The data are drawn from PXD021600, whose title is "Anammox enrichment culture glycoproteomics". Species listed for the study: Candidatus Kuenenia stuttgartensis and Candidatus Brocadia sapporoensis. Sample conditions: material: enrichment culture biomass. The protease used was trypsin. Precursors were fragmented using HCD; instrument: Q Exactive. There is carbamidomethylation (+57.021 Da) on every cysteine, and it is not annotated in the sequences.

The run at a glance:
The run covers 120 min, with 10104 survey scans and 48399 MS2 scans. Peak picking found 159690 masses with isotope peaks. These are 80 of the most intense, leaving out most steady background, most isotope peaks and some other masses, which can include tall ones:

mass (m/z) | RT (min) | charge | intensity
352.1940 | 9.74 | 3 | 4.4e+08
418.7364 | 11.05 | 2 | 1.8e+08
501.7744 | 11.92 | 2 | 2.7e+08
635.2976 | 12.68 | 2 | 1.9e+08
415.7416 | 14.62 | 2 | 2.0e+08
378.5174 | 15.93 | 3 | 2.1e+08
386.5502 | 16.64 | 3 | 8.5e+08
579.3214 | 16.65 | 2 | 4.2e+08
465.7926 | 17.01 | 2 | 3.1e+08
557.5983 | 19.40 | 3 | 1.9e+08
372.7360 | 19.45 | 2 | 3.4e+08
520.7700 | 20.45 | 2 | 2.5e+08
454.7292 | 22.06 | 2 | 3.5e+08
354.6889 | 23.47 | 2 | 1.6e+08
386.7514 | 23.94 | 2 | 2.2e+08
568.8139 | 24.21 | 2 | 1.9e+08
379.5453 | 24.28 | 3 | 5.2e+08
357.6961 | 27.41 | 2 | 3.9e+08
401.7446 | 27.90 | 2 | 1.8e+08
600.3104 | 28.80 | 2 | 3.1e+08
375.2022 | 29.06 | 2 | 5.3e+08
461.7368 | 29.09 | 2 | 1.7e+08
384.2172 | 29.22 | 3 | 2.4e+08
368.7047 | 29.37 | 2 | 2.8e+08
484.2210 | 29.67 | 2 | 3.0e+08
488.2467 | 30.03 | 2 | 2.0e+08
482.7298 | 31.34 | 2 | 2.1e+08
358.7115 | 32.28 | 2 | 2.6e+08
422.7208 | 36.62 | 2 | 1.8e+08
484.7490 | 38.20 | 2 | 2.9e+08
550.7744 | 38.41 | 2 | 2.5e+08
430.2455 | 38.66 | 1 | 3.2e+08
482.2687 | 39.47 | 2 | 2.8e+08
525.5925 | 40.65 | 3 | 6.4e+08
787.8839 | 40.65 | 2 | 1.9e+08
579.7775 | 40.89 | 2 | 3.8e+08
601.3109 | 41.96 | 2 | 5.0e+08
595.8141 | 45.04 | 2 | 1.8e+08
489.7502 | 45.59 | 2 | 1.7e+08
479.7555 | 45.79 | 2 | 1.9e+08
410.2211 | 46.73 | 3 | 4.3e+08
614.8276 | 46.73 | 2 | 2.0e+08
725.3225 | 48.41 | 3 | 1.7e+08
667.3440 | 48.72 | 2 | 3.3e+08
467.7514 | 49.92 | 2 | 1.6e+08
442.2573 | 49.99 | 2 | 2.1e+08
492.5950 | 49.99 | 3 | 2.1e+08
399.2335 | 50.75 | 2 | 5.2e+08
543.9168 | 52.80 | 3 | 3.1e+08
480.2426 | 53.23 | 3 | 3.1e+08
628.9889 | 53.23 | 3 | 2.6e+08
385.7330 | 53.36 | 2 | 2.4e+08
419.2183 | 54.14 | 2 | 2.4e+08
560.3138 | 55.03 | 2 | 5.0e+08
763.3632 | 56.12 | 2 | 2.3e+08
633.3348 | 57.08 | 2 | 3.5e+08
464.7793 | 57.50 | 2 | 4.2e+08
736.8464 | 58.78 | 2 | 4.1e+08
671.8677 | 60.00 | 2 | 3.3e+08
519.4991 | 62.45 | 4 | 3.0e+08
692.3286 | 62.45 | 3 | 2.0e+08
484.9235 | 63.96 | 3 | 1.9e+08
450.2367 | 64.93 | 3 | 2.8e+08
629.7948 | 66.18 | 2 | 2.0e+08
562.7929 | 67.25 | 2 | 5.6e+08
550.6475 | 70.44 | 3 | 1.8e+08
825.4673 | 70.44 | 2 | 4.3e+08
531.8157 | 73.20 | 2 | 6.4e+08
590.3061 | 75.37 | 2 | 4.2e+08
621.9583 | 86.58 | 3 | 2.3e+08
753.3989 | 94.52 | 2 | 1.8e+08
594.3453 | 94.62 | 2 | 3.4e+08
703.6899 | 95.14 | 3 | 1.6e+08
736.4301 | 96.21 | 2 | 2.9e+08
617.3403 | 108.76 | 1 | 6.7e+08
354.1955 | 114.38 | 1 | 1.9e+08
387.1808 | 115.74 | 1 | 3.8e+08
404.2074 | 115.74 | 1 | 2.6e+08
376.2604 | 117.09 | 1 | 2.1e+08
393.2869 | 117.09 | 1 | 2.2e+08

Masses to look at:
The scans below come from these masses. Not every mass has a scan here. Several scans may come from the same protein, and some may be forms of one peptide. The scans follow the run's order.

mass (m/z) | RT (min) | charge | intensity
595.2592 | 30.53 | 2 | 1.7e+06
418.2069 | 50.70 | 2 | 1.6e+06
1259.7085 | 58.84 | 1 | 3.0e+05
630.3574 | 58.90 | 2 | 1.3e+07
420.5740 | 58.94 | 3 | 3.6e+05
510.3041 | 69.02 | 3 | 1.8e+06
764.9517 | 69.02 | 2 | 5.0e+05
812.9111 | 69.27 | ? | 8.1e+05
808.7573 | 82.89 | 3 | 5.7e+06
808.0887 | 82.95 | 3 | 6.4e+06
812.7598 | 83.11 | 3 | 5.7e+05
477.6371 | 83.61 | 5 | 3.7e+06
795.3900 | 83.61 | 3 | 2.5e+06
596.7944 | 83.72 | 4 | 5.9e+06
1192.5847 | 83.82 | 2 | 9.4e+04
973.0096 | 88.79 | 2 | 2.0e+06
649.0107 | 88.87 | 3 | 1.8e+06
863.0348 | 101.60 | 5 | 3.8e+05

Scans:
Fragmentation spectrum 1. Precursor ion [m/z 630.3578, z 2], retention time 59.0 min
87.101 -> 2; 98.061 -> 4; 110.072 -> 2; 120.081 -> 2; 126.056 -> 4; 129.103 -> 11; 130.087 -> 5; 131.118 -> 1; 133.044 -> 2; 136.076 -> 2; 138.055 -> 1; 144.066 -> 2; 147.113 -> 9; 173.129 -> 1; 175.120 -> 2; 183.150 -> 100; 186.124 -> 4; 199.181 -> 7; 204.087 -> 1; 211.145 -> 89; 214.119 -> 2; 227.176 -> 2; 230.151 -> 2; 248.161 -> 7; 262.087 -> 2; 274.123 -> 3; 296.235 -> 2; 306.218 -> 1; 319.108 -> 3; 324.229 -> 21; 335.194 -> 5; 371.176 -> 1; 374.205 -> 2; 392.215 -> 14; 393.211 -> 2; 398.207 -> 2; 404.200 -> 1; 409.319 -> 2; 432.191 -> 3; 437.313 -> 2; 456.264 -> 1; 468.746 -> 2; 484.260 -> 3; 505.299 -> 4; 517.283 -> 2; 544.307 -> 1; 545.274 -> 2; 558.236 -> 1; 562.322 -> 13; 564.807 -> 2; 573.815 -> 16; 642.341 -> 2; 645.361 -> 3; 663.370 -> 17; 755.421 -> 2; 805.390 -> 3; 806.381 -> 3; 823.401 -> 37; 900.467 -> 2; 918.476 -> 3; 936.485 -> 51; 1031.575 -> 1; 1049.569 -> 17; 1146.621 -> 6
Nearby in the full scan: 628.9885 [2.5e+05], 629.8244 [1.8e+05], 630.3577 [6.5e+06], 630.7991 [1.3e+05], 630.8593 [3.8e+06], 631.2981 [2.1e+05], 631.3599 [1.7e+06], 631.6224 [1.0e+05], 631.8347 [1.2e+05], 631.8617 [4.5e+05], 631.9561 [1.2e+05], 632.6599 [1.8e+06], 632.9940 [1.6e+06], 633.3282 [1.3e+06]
Assigned peaks:
ion	m/z
y1-H2O	129.103
y1-NH3	130.087
imm(C(cam))	133.044
y1	147.113
a2	183.150
int. II-CO	199.181
b2	211.145
int. II	227.176
y2-H2O	230.151
y2	248.161
int. CT	262.087
int. IC	274.123
a3	296.235
b3-H2O	306.218
int. CTG	319.108
b3	324.229
y3	335.194
y4-H2O	374.205
y4	392.215
a4	409.319
int. ICTG	432.191
b4	437.313
y9^2+	468.746
int. PIIC	484.260
y5	505.299
y6-H2O	544.307
y6	562.322
y11-H2O^2+	564.807
y11^2+	573.815
y7-H2O	645.361
y7	663.370
b7	755.421
y8-H2O	805.390
y8-NH3	806.381
y8	823.401
y9-H2O	918.476
y9	936.485
y10	1049.569
y11	1146.621
Best match: IPIICTGLGSTK (99%)
Source protein: Glutamate synthase (NADPH) large chain (KsCSTR_11170, Q1PYI0, Kuenenia stuttgartiensis)

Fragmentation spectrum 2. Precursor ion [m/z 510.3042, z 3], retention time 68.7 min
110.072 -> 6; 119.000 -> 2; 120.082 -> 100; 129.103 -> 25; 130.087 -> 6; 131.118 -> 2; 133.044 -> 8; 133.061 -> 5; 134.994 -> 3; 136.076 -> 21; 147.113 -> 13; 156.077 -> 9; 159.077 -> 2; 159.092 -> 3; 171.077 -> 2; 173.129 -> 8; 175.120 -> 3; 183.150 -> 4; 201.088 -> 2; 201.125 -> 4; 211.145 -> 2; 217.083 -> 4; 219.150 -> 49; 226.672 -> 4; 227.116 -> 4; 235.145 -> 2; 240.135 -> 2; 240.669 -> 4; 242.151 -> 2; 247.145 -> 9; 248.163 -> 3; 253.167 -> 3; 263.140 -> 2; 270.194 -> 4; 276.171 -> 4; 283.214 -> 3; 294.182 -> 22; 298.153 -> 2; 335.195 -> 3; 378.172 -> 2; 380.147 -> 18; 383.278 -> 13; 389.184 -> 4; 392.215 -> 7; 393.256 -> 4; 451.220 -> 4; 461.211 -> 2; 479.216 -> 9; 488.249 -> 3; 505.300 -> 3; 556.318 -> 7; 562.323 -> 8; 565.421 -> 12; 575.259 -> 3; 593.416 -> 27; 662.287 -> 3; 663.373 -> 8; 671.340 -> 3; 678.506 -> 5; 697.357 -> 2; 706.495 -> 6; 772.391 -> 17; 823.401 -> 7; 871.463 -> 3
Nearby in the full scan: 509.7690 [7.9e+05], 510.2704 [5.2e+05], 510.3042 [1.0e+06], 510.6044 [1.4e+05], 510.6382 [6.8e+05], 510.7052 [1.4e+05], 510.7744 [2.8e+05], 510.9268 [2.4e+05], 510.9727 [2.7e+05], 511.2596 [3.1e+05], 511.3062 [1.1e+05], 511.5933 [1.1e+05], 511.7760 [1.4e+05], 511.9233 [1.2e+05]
Relative to scan 1, this peptide measures about 269.19 Da heavier. Recurring here: scan 1's y1, y2, y3, y4, y5, y6, y7 and y8. Shifted by that mass: that scan's b3 to 593.416 (b5 here), b4 to 706.495 (b6 here).
Assigned peaks:
ion	m/z
y1-H2O	129.103
y1-NH3	130.087
imm(C(cam))	133.044
y1	147.113
b4^2+	240.669
y2	248.163
b2-NH3	253.167
b2	270.194
y3	335.195
b3	383.278
y4	392.215
y5	505.300
y6	562.323
a5	565.421
b5	593.416
y7	663.373
a6	678.506
b6	706.495
y8	823.401
Best match: LRIPIICTGLGSTK (99%)
Source protein: Glutamate synthase (NADPH) large chain (KsCSTR_11170, Q1PYI0, Kuenenia stuttgartiensis)
Probably mixed in: FVTDYVFK (2+), giving b2 247.145, y2 294.182, y4 556.318, y5 671.340, y6 772.391, y7 871.463

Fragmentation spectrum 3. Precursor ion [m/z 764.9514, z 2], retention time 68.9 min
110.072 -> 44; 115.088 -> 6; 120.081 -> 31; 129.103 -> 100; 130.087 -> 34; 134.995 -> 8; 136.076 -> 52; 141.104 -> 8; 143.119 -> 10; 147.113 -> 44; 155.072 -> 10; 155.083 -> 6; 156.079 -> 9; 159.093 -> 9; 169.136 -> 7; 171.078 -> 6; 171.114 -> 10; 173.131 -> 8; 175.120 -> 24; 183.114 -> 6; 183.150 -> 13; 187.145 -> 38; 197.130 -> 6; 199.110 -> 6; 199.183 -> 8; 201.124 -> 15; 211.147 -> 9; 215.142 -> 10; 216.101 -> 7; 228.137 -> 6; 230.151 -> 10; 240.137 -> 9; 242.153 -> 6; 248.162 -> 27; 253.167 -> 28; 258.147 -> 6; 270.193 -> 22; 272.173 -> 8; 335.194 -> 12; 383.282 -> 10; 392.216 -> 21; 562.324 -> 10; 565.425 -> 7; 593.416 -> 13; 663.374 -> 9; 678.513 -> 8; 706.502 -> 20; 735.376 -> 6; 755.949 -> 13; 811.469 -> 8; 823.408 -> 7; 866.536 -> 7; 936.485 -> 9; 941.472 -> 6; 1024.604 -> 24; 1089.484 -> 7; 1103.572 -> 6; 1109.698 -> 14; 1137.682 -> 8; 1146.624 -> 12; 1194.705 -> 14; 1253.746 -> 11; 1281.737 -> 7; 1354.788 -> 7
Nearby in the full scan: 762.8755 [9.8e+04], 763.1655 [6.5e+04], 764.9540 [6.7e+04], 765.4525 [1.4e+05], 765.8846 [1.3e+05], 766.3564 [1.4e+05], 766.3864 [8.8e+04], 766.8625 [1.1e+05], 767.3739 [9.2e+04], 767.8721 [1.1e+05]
The same neutral mass as scan 2, in a different charge state and at about the same time. Recurring here: that scan's b6, y1, y2, y3, y4, y6, y7 and y8.
Assigned peaks:
ion	m/z
y1-H2O	129.103
y1-NH3	130.087
y1	147.113
int. GLG	228.137
y2-H2O	230.151
int. LGS-H2O	240.137
y2	248.162
b2-NH3	253.167
int. LGS	258.147
b2	270.193
y3	335.194
b3	383.282
y4	392.216
y6	562.324
a5	565.425
b5	593.416
y7	663.374
b6	706.502
precursor-H2O^2+	755.949
y8	823.408
b7	866.536
y9	936.485
b9	1024.604
a10	1109.698
b10	1137.682
y11	1146.624
b11	1194.705
a12	1253.746
b12	1281.737
Best match: LRIPIICTGLGSTK (99%)
Source protein: Glutamate synthase (NADPH) large chain (KsCSTR_11170, Q1PYI0, Kuenenia stuttgartiensis)

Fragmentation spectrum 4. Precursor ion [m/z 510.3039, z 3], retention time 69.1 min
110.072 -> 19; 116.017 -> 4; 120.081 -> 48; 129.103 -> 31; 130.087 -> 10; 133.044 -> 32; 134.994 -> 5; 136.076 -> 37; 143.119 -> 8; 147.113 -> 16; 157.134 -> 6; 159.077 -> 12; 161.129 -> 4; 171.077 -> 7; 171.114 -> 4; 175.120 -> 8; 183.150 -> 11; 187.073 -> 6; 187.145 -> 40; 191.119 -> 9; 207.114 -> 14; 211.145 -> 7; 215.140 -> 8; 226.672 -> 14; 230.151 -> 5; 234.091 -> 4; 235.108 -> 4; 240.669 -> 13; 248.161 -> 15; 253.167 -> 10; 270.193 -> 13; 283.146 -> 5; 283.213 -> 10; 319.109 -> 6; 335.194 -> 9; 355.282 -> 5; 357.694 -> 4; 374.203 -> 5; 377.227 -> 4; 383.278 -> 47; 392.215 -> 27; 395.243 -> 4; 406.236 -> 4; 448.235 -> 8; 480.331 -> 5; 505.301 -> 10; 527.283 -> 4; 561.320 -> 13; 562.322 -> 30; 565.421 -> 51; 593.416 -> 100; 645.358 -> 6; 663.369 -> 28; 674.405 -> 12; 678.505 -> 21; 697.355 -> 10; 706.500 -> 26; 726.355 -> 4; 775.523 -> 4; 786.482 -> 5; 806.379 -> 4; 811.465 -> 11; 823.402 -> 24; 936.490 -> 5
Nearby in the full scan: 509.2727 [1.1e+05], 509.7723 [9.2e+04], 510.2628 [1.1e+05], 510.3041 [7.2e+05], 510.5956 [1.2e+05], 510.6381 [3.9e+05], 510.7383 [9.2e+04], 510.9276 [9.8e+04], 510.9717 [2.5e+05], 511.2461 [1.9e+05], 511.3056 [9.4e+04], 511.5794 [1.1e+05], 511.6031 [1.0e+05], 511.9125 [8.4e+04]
Same precursor as scan 2 and at about the same time. Recurring here: scan 2's y1, y2, y3, y4, y5, y6, y7 and y8.
Assigned peaks:
ion	m/z
y1-H2O	129.103
y1-NH3	130.087
imm(C(cam))	133.044
int. GL-CO	143.119
y1	147.113
int. TG	159.077
int. GL	171.114
int. IP-CO	183.150
int. IP	211.145
y2-H2O	230.151
b4^2+	240.669
y2	248.161
b2-NH3	253.167
b2	270.193
int. CTG	319.109
y3	335.194
a3	355.282
y4-H2O	374.203
b3	383.278
y4	392.215
b4	480.331
y5	505.301
y6	562.322
a5	565.421
b5	593.416
y7-H2O	645.358
y7	663.369
a6	678.505
b6	706.500
y8-NH3	806.379
y8	823.402
y9	936.490
Best match: LRIPIICTGLGSTK (99%)
Source protein: Glutamate synthase (NADPH) large chain (KsCSTR_11170, Q1PYI0, Kuenenia stuttgartiensis)

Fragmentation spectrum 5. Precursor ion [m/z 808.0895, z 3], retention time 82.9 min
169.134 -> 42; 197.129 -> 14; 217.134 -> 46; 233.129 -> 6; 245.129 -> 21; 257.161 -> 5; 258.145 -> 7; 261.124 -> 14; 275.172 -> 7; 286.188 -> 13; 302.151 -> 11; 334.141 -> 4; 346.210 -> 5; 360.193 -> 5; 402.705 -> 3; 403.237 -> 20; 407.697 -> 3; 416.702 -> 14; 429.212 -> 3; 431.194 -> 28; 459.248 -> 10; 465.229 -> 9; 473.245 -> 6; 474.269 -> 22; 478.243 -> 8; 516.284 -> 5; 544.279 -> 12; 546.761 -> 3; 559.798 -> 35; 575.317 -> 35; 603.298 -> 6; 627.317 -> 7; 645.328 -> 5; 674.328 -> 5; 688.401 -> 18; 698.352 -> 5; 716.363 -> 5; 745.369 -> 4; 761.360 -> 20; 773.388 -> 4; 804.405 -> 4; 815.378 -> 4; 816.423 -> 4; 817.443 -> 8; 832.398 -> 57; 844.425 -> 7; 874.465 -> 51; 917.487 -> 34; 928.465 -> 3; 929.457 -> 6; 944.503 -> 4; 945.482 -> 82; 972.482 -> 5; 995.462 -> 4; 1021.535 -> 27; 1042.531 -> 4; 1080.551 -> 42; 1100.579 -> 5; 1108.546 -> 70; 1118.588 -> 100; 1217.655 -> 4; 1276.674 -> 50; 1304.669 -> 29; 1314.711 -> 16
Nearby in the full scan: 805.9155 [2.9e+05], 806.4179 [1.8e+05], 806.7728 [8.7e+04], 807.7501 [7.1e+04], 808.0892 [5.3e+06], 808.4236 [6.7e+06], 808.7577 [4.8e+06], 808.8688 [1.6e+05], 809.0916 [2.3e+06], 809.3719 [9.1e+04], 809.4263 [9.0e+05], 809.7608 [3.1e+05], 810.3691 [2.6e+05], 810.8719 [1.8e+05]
Assigned peaks:
ion	m/z
int. PV-CO	169.134
int. PV	197.129
int. PF-CO	217.134
int. YP-CO	233.129
int. PF	245.129
y2-H2O	257.161
y2-NH3	258.145
int. YP	261.124
y2	275.172
int. PFG	302.151
int. FGE	334.141
y3	346.210
int. YPV	360.193
b8-H2O^2+	407.697
b8^2+	416.702
int. PFGE	431.194
b9^2+	473.245
y5	474.269
b4	478.243
int. PFGEI	544.279
y11^2+	559.798
y6	575.317
b11^2+	603.298
int. PVPFGE	627.317
int. PFGEIT	645.328
y7	688.401
b7	761.360
a8	804.405
b8-NH3	815.378
y8	817.443
b8	832.398
y9	874.465
a9	917.487
y18^2+	944.503
b9	945.482
y10	1021.535
a10	1080.551
y11-H2O	1100.579
b10	1108.546
y11	1118.588
y12	1217.655
a12	1276.674
b12	1304.669
y13	1314.711
Best match: SAYRGPEAIYPVPFGEITAGAQK (99%)
Source protein: Glutamate synthase (NADPH) large chain (KsCSTR_11170, Q1PYI0, Kuenenia stuttgartiensis)

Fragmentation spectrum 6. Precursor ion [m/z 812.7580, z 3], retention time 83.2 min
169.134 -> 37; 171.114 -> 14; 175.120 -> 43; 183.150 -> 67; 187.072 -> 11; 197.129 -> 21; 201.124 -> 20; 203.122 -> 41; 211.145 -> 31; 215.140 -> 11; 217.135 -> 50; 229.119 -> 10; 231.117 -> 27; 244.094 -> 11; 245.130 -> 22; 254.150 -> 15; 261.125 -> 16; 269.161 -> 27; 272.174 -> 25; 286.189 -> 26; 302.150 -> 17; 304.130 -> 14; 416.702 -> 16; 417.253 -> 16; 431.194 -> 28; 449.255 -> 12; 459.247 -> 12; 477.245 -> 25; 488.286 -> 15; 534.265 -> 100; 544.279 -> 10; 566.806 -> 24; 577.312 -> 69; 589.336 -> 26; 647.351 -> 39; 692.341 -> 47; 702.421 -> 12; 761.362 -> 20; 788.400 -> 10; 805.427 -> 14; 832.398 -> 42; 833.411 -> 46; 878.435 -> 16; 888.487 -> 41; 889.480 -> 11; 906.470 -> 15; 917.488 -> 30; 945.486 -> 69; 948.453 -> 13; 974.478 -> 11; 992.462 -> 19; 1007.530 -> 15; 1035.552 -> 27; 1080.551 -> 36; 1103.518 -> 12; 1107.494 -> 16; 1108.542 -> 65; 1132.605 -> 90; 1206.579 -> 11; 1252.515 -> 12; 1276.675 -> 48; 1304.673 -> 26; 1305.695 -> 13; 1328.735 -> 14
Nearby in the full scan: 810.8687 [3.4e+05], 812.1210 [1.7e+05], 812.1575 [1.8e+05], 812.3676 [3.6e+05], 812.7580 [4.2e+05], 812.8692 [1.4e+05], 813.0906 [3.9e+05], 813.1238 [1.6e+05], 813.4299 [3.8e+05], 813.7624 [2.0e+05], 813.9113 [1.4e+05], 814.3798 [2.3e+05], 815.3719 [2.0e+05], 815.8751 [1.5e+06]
Assigned peaks: none
Best match: none found

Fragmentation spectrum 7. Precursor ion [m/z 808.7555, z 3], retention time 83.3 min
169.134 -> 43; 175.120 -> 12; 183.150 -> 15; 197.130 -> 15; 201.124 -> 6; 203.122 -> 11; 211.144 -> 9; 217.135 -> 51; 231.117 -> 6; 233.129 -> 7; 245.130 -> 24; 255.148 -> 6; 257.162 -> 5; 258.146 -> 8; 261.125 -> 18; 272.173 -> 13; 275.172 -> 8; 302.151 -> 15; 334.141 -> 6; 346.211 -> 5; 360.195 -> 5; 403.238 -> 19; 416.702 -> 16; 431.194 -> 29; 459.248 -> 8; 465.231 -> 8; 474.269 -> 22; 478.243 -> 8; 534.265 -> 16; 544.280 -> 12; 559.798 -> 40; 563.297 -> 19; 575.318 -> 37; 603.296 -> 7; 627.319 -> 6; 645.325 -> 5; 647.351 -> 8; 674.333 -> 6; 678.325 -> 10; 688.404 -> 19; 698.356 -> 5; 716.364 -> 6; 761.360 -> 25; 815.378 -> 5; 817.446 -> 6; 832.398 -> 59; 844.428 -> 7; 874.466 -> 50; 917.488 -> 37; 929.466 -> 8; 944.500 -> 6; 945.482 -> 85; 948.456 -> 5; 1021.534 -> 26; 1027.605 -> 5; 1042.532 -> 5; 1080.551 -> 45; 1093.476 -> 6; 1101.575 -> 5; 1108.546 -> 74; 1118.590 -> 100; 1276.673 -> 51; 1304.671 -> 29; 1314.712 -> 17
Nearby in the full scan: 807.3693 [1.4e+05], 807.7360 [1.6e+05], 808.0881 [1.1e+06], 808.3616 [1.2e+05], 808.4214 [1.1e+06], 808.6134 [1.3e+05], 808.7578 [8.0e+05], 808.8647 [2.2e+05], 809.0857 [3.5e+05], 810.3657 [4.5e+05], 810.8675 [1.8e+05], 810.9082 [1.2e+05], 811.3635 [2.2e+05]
Assigned peaks:
ion	m/z
int. PV-CO	169.134
int. PV	197.130
int. PF-CO	217.135
int. YP-CO	233.129
int. PF	245.130
y2-H2O	257.162
y2-NH3	258.146
int. YP	261.125
y2	275.172
int. PFG	302.151
int. FGE	334.141
y3	346.211
int. YPV	360.195
b8^2+	416.702
int. PFGE	431.194
y5	474.269
b4	478.243
int. PFGEI	544.280
y11^2+	559.798
y6	575.318
int. PVPFGE	627.319
int. PFGEIT	645.325
y7	688.404
b7	761.360
b8-NH3	815.378
y8	817.446
b8	832.398
y9	874.466
a9	917.488
y18^2+	944.500
b9	945.482
y10	1021.534
a10	1080.551
b10	1108.546
y11	1118.590
a12	1276.673
b12	1304.671
y13	1314.712
Best match: SAYRGPEAIYPVPFGEITAGAQK at M+2 (99%)
Source protein: Glutamate synthase (NADPH) large chain (KsCSTR_11170, Q1PYI0, Kuenenia stuttgartiensis)

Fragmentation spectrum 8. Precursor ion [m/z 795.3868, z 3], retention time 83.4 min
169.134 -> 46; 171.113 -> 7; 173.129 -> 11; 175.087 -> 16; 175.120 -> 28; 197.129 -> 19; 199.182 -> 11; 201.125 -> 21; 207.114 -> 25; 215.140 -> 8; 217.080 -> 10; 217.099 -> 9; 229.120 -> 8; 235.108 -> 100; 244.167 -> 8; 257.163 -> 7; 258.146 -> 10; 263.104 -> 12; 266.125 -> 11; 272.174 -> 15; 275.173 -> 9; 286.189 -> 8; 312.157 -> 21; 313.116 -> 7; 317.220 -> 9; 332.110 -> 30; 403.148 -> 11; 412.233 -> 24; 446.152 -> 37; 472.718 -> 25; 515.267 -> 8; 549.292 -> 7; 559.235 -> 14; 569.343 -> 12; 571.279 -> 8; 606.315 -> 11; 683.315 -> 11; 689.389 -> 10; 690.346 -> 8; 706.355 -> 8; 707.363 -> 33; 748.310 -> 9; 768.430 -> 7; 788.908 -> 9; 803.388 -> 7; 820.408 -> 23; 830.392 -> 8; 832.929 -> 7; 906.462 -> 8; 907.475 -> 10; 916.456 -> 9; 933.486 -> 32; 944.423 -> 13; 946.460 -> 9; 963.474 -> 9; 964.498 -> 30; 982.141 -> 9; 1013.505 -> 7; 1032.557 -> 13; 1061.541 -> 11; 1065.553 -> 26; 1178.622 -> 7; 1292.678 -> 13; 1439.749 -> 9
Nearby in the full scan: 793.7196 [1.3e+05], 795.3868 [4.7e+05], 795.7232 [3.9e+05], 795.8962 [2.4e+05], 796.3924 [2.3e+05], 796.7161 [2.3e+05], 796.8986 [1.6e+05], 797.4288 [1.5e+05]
Assigned peaks:
ion	m/z
a2	235.108
y2-H2O	257.163
y2-NH3	258.146
b2	263.104
y2	275.173
int. PVD	312.157
y3	412.233
y4	549.292
y5	606.315
int. PVDFSH	683.315
y6	707.363
y14^2+	788.908
b15-H2O^2+	830.392
y8	907.475
y17^2+	963.474
y9	964.498
y19^2+	1061.541
y10	1065.553
y12	1292.678
y13	1439.749
Best match: DFPVDFSHFNITGSITGHHQK (99%)
Source protein: Glutamate synthase (NADPH) large chain (KsCSTR_11170, Q1PYI0, Kuenenia stuttgartiensis)

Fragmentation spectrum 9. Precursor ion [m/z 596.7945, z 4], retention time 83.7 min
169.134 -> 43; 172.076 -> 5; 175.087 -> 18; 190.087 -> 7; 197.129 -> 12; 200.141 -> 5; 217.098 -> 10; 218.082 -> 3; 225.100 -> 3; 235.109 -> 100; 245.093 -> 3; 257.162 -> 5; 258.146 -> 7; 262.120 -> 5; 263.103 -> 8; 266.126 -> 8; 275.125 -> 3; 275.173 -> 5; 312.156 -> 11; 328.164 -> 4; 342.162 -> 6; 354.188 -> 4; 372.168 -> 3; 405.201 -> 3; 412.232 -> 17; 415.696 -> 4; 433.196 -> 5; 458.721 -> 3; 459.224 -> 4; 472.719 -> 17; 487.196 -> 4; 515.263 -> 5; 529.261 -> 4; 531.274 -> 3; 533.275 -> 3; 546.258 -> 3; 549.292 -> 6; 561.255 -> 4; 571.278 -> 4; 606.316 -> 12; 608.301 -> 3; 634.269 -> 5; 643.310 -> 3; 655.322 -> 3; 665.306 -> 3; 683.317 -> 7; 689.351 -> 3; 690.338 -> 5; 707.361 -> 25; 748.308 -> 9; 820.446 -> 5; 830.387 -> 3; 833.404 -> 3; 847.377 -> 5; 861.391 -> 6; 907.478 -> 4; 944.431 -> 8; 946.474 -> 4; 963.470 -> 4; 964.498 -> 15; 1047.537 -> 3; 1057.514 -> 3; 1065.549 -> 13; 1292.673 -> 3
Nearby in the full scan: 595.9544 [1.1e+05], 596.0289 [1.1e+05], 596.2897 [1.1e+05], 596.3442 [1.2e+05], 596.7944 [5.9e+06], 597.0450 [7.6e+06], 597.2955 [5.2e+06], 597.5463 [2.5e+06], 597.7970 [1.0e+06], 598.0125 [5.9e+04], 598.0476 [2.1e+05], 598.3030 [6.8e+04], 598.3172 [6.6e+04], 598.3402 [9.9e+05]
Same neutral mass as scan 8, in a different charge state and at about the same time. The peaks in common include that scan's y4, y5, y6, y8, y9, y10, y12 and y17^2+.
Assigned peaks:
ion	m/z
int. PV-CO	169.134
int. PV	197.129
int. SH	225.100
a2	235.109
b2-H2O	245.093
y2-H2O	257.162
y2-NH3	258.146
int. FN	262.120
b2	263.103
int. HQ	266.126
int. HH	275.125
y2	275.173
int. PVD	312.156
y6^2+	354.188
int. FSH	372.168
y3	412.232
int. TGHH	433.196
b4	459.224
int. DFSH	487.196
y10^2+	533.275
int. PVDFS	546.258
y4	549.292
y5	606.316
int. PVDFSH	683.317
y6-H2O	689.351
y6-NH3	690.338
y6	707.361
y7	820.446
y8	907.478
y17^2+	963.470
y9	964.498
y10-H2O	1047.537
y10	1065.549
y12	1292.673
Best match: DFPVDFSHFNITGSITGHHQK (99%)
Source protein: Glutamate synthase (NADPH) large chain (KsCSTR_11170, Q1PYI0, Kuenenia stuttgartiensis)

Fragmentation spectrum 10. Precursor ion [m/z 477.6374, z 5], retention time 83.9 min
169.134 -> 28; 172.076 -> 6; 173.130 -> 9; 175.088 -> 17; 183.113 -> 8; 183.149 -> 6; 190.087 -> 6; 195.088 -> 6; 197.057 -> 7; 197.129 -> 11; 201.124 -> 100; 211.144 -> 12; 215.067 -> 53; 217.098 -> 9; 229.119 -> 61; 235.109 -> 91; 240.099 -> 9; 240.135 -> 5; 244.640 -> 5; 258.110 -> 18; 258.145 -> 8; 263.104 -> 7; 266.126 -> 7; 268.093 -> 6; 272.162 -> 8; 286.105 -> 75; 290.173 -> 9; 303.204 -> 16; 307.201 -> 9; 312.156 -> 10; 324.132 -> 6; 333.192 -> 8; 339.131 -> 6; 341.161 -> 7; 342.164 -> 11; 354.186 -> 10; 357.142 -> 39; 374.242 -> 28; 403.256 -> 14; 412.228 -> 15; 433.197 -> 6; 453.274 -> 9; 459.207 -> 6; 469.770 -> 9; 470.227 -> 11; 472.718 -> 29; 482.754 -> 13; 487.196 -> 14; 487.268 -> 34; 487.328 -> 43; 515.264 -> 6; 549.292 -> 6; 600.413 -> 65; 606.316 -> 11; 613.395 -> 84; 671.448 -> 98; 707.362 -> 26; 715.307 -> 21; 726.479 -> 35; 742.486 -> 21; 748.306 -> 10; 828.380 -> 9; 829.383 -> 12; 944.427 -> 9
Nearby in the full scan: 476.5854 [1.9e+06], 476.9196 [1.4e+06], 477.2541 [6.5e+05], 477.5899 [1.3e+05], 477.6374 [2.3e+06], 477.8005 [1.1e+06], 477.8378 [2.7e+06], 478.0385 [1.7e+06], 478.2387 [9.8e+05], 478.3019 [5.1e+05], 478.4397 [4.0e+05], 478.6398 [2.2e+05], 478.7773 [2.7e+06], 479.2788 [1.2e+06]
The same neutral mass as scan 9, in a different charge state and at about the same time. Recurring here: that scan's b2, y3, y4, y5, y6 and y6^2+.
Assigned peaks:
ion	m/z
a2	235.109
y2-NH3	258.145
b2	263.104
y6^2+	354.186
y3	412.228
y9^2+	482.754
y4	549.292
y5	606.316
y6	707.362
Best match: DFPVDFSHFNITGSITGHHQK (90%)
Source protein: Glutamate synthase (NADPH) large chain (KsCSTR_11170, Q1PYI0, Kuenenia stuttgartiensis)
Probably mixed in: HGEYLDLLPGWK (3+), giving b2 195.088, b3 324.132, y2 333.192, b4 487.196, y4 487.268, b6 715.307

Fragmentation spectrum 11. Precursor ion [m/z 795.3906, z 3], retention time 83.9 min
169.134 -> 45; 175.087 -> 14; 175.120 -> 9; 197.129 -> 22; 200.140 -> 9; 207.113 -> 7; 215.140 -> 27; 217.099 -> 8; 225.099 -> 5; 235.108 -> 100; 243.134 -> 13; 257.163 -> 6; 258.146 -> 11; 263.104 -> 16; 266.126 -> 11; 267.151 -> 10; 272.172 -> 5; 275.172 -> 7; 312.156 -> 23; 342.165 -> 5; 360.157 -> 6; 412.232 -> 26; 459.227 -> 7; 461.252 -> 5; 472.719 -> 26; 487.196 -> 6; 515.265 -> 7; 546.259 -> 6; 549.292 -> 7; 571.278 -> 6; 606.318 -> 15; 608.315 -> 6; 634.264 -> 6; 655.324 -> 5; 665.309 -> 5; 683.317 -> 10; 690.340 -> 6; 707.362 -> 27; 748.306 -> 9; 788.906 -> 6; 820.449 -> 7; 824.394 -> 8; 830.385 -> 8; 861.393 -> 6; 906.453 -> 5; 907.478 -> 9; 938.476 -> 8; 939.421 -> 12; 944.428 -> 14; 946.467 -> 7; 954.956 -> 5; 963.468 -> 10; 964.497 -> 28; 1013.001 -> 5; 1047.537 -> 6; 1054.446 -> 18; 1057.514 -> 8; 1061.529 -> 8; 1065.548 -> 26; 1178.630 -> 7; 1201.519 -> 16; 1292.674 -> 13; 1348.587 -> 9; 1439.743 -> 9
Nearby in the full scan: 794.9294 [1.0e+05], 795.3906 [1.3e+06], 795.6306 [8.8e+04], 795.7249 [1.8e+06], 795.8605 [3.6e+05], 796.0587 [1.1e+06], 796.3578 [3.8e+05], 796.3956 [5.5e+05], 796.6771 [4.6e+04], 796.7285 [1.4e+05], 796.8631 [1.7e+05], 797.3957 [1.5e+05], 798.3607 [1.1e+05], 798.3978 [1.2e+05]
Same neutral mass as scan 10, at another charge and at about the same time. Shared peaks include that scan's b2, y3, y4, y5 and y6.
Assigned peaks:
ion	m/z
int. PV-CO	169.134
int. PV	197.129
int. IT	215.140
int. SH	225.099
a2	235.108
y2-H2O	257.163
y2-NH3	258.146
b2	263.104
int. HQ	266.126
y2	275.172
int. PVD	312.156
b3	360.157
y3	412.232
b4	459.227
int. DFSH	487.196
int. PVDFS	546.259
y4	549.292
y5	606.318
int. PVDFSH	683.317
y6-NH3	690.340
y6	707.362
y14^2+	788.906
y7	820.449
y8	907.478
y17-NH3^2+	954.956
y17^2+	963.468
y9	964.497
y18^2+	1013.001
y10-H2O	1047.537
y19^2+	1061.529
y10	1065.548
y11	1178.630
y12	1292.674
y13	1439.743
Best match: DFPVDFSHFNITGSITGHHQK (99%)
Source protein: Glutamate synthase (NADPH) large chain (KsCSTR_11170, Q1PYI0, Kuenenia stuttgartiensis)

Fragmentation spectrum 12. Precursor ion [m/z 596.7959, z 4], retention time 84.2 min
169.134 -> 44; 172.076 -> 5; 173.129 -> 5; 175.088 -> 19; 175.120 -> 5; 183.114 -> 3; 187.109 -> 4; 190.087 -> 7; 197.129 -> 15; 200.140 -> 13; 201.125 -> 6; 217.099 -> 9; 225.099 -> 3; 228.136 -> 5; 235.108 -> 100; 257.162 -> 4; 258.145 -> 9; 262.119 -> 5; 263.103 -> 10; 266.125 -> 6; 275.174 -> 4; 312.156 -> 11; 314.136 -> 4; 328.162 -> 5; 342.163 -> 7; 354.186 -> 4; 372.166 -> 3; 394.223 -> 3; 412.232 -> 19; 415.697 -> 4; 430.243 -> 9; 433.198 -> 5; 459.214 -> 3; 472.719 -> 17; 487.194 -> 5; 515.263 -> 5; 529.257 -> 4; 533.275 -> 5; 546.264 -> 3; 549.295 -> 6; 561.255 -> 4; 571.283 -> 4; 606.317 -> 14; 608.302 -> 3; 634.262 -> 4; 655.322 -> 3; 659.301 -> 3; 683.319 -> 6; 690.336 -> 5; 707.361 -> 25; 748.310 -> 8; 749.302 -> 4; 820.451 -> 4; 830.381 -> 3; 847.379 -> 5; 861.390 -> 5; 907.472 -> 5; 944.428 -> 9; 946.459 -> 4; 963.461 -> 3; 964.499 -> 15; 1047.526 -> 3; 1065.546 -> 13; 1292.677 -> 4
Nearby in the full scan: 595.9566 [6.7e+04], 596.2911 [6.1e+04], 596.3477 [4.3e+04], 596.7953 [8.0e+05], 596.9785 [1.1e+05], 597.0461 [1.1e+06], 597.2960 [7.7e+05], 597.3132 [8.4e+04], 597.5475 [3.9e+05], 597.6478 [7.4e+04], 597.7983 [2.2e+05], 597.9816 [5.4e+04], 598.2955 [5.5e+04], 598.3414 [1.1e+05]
Same neutral mass as scan 10, in a different charge state and at about the same time. Recurring here: scan 10's b2, y3, y4, y5, y6 and y6^2+.
Assigned peaks:
ion	m/z
int. PV-CO	169.134
int. SI-CO	173.129
int. SI-H2O	183.114
int. PV	197.129
int. NI-CO	200.140
int. SI	201.125
int. SH	225.099
int. NI	228.136
a2	235.108
y2-H2O	257.162
y2-NH3	258.145
int. FN	262.119
b2	263.103
int. HQ	266.125
y2	275.174
int. PVD	312.156
y6^2+	354.186
int. FSH	372.166
y3-H2O	394.223
y3	412.232
int. TGHH	433.198
int. DFSH	487.194
y10^2+	533.275
y4	549.295
y5	606.317
int. PVDFSH	683.319
y6-NH3	690.336
y6	707.361
y7	820.451
b15-H2O^2+	830.381
y8	907.472
y17^2+	963.461
y9	964.499
y10-H2O	1047.526
y10	1065.546
y12	1292.677
Best match: DFPVDFSHFNITGSITGHHQK (99%)
Source protein: Glutamate synthase (NADPH) large chain (KsCSTR_11170, Q1PYI0, Kuenenia stuttgartiensis)

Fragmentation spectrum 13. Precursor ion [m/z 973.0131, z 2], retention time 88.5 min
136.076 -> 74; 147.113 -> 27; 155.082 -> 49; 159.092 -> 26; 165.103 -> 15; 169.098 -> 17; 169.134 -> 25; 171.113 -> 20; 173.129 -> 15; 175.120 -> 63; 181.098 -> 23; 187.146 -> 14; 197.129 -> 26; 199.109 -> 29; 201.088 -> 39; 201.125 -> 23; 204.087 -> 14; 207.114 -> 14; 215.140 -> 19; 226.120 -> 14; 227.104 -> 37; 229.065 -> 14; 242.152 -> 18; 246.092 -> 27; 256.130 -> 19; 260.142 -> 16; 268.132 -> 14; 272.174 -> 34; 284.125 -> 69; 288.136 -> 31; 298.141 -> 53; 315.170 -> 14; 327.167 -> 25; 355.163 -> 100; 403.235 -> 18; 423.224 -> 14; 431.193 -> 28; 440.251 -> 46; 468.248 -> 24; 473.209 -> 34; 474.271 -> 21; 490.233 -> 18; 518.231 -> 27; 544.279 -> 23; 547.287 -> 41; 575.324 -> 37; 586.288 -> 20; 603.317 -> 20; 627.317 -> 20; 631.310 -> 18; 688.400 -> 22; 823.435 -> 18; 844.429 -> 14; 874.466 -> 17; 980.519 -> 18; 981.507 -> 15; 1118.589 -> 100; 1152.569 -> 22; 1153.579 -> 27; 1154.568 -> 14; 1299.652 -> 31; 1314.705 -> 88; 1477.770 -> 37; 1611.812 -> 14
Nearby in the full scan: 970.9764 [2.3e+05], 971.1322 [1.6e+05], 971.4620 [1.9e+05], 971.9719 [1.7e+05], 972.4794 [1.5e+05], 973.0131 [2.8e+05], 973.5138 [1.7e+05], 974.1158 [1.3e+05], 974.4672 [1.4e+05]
Against scan 5, this peptide measures about 477.24 Da lighter. Shared peaks include that scan's y5, y6, y7, y9, y11 and y13. Shifted by that mass: that scan's b7 to 284.125 (b3 here), b8 to 355.163 (b4 here), b9 to 468.248 (b5 here), b10 to 631.310 (b6 here).
Assigned peaks:
ion	m/z
imm(Y)	136.076
y1	147.113
b2	155.082
a3	256.130
b3	284.125
int. PEA	298.141
a4	327.167
b4	355.163
y4	403.235
int. PFGE	431.193
a5	440.251
b5	468.248
y5	474.271
int. PFGEI	544.279
y6	575.324
a6	603.317
int. PVPFGE	627.317
b6	631.310
y7	688.400
y9	874.466
y11	1118.589
y13	1314.705
y14	1477.770
Best match: GPEAIYPVPFGEITAGAQK (99%)
Source protein: Glutamate synthase (NADPH) large chain (KsCSTR_11170, Q1PYI0, Kuenenia stuttgartiensis)

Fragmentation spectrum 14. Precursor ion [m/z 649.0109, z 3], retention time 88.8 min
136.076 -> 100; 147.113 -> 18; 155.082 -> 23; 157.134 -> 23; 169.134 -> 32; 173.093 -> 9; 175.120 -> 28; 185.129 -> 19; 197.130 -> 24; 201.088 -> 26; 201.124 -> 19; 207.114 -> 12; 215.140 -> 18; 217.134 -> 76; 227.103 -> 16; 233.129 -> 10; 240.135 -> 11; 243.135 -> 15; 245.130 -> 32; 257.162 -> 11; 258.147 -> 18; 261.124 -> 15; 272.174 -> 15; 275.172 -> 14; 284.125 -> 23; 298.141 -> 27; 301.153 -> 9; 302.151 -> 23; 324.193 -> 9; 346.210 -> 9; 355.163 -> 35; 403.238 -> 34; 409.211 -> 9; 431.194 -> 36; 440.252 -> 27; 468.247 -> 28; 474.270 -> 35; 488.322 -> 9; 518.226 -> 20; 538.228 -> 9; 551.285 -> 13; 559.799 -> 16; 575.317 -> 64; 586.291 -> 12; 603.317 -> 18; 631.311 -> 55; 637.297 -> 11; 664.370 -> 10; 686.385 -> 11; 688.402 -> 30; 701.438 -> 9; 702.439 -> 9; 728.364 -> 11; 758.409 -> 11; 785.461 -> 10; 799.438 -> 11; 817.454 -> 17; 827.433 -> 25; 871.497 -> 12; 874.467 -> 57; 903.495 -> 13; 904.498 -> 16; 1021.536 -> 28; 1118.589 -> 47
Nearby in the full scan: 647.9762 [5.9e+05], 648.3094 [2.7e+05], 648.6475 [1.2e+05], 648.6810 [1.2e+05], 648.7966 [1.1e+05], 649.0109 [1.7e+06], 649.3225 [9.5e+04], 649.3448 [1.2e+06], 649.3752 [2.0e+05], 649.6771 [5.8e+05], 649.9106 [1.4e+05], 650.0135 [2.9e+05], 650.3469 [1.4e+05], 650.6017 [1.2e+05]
Same neutral mass as scan 13, at another charge and at about the same time. Recurring here: scan 13's b5, b6, y1, y5, y6, y7, y9 and y11.
Assigned peaks:
ion	m/z
imm(Y)	136.076
y1	147.113
b2	155.082
int. AI-CO	157.134
int. PV-CO	169.134
int. TA	173.093
int. AI	185.129
int. PV	197.130
int. EA	201.088
int. IT	215.140
int. PF-CO	217.134
int. PE	227.103
int. YP-CO	233.129
int. EI	243.135
int. PF	245.130
y2-H2O	257.162
y2-NH3	258.147
int. YP	261.124
y2	275.172
b3	284.125
int. PEA	298.141
int. TAGA	301.153
int. PFG	302.151
y3	346.210
b4	355.163
int. PFGE	431.194
a5	440.252
b5	468.247
y5	474.270
y11-NH3^2+	551.285
y11^2+	559.799
y6	575.317
a6	603.317
b6	631.311
y7	688.402
b7	728.364
y8-H2O	799.438
b8	827.433
y9	874.467
y10	1021.536
y11	1118.589
Best match: GPEAIYPVPFGEITAGAQK (99%)
Source protein: Glutamate synthase (NADPH) large chain (KsCSTR_11170, Q1PYI0, Kuenenia stuttgartiensis)

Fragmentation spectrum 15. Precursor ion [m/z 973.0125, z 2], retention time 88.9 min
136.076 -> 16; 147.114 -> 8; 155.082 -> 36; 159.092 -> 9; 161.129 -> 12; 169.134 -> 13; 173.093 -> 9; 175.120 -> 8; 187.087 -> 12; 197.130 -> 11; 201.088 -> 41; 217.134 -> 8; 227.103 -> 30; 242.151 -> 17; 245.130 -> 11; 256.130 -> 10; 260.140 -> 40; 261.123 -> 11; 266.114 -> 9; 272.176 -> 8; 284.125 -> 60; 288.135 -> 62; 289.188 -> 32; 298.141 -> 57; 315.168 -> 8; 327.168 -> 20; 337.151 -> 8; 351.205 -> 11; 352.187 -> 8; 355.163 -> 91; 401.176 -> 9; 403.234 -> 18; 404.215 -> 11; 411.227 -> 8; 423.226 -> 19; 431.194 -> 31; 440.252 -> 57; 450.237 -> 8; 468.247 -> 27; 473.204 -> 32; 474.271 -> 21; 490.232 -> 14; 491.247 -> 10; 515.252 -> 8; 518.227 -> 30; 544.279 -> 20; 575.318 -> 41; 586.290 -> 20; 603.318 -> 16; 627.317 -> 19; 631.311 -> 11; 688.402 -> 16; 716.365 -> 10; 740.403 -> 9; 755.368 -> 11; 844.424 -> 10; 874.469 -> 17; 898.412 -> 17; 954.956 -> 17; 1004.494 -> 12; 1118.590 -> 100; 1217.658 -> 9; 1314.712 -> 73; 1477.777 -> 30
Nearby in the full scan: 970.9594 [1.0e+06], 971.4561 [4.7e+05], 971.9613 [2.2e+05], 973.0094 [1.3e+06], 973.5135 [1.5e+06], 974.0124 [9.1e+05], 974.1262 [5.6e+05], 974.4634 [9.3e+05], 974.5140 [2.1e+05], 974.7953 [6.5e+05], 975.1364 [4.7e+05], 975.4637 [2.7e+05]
Same neutral mass as scan 14, in a different charge state and at about the same time. The peaks in common include scan 14's b5, b6, y1, y5, y6, y7, y9 and y11.
Assigned peaks:
ion	m/z
imm(Y)	136.076
y1	147.114
b2	155.082
int. PV-CO	169.134
int. TA	173.093
int. PV	197.130
int. EA	201.088
int. PF-CO	217.134
int. PE	227.103
int. PF	245.130
a3	256.130
int. YP	261.123
b3-H2O	266.114
b3	284.125
int. PEA	298.141
a4	327.168
b4-H2O	337.151
b4	355.163
y4	403.234
int. PEAI	411.227
int. PFGE	431.194
a5	440.252
b5-H2O	450.237
b5	468.247
y5	474.271
int. PFGEI	544.279
y6	575.318
a6	603.318
int. PVPFGE	627.317
b6	631.311
y7	688.402
y9	874.469
y11	1118.590
y12	1217.658
y13	1314.712
y14	1477.777
Best match: GPEAIYPVPFGEITAGAQK (99%)
Source protein: Glutamate synthase (NADPH) large chain (KsCSTR_11170, Q1PYI0, Kuenenia stuttgartiensis)

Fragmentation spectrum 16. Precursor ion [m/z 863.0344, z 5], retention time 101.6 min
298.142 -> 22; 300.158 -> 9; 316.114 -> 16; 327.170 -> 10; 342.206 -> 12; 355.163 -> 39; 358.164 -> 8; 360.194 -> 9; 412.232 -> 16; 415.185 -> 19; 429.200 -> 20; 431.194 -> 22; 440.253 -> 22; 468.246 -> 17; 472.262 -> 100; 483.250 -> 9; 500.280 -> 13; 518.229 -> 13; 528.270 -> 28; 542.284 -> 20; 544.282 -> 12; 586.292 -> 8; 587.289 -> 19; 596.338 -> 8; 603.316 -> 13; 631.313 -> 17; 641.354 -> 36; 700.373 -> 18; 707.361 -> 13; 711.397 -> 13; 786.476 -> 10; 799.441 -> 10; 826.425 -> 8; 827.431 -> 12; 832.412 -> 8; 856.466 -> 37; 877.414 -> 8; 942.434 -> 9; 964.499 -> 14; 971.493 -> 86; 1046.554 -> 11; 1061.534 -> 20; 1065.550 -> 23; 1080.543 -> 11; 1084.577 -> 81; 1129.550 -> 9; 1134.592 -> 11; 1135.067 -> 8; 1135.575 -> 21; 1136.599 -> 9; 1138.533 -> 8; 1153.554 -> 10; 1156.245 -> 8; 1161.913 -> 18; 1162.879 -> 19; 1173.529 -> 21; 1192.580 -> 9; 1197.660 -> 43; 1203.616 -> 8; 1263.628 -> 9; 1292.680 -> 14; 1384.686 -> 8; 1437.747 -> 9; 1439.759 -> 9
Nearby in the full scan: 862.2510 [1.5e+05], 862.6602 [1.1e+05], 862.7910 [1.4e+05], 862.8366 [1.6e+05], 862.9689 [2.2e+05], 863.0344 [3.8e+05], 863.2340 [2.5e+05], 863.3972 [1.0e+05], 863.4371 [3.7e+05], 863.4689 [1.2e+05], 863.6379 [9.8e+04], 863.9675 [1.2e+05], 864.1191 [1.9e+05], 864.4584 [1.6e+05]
Assigned peaks:
ion	m/z
int. PEA	298.142
int. GEI	300.158
a4	327.170
b4	355.163
int. YPV	360.194
y3	412.232
int. PFGE	431.194
a5	440.253
b5	468.246
int. PFGEI	544.282
a6	603.316
b6	631.313
y6	707.361
a8	799.441
b8	827.431
y15^2+	832.412
y9	964.499
y19^2+	1061.534
y10	1065.550
y30^3+	1080.543
y31^3+	1129.550
y20^2+	1135.067
y20^2+ isotope	1135.575
y32^3+	1161.913
y21^2+	1192.580
y12	1292.680
y25^2+	1384.686
y13	1439.759
Best match: GPEAIYPVPFGEITAGAQKDFPVDFSHFNITGSITGHHQK at M+1 (85%); or something else (15%)
Source protein: Glutamate synthase (NADPH) large chain (KsCSTR_11170, Q1PYI0, Kuenenia stuttgartiensis)

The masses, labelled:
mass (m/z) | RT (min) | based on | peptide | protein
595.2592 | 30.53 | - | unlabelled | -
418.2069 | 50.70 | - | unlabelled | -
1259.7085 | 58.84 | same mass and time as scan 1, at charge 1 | IPIICTGLGSTK | Glutamate synthase (NADPH) large chain (Q1PYI0)
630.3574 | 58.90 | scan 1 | IPIICTGLGSTK | Glutamate synthase (NADPH) large chain (Q1PYI0)
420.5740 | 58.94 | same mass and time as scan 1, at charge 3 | IPIICTGLGSTK | Glutamate synthase (NADPH) large chain (Q1PYI0)
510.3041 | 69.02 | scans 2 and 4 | LRIPIICTGLGSTK | Glutamate synthase (NADPH) large chain (Q1PYI0)
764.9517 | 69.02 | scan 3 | LRIPIICTGLGSTK | Glutamate synthase (NADPH) large chain (Q1PYI0)
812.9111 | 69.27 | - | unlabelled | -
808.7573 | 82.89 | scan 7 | SAYRGPEAIYPVPFGEITAGAQK at M+2 | Glutamate synthase (NADPH) large chain (Q1PYI0)
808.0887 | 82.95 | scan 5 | SAYRGPEAIYPVPFGEITAGAQK | Glutamate synthase (NADPH) large chain (Q1PYI0)
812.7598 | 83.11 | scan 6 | unlabelled | -
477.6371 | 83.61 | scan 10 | DFPVDFSHFNITGSITGHHQK | Glutamate synthase (NADPH) large chain (Q1PYI0)
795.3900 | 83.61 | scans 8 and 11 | DFPVDFSHFNITGSITGHHQK | Glutamate synthase (NADPH) large chain (Q1PYI0)
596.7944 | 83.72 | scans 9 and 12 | DFPVDFSHFNITGSITGHHQK | Glutamate synthase (NADPH) large chain (Q1PYI0)
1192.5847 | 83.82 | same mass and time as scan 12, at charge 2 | DFPVDFSHFNITGSITGHHQK | Glutamate synthase (NADPH) large chain (Q1PYI0)
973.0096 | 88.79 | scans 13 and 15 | GPEAIYPVPFGEITAGAQK | Glutamate synthase (NADPH) large chain (Q1PYI0)
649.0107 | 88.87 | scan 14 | GPEAIYPVPFGEITAGAQK | Glutamate synthase (NADPH) large chain (Q1PYI0)
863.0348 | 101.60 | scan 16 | GPEAIYPVPFGEITAGAQKDFPVDFSHFNITGSITGHHQK at M+1 | Glutamate synthase (NADPH) large chain (Q1PYI0)

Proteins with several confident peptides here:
- Scans 1, 2, 3, 4, 5, 7, 8, 9, 10, 11, 12, 13, 14, 15 and 16: 6 peptides of Glutamate synthase (NADPH) large chain (KsCSTR_11170, Q1PYI0, Kuenenia stuttgartiensis). These scans cover residues 46-89 and 111-124 of its 525 residues.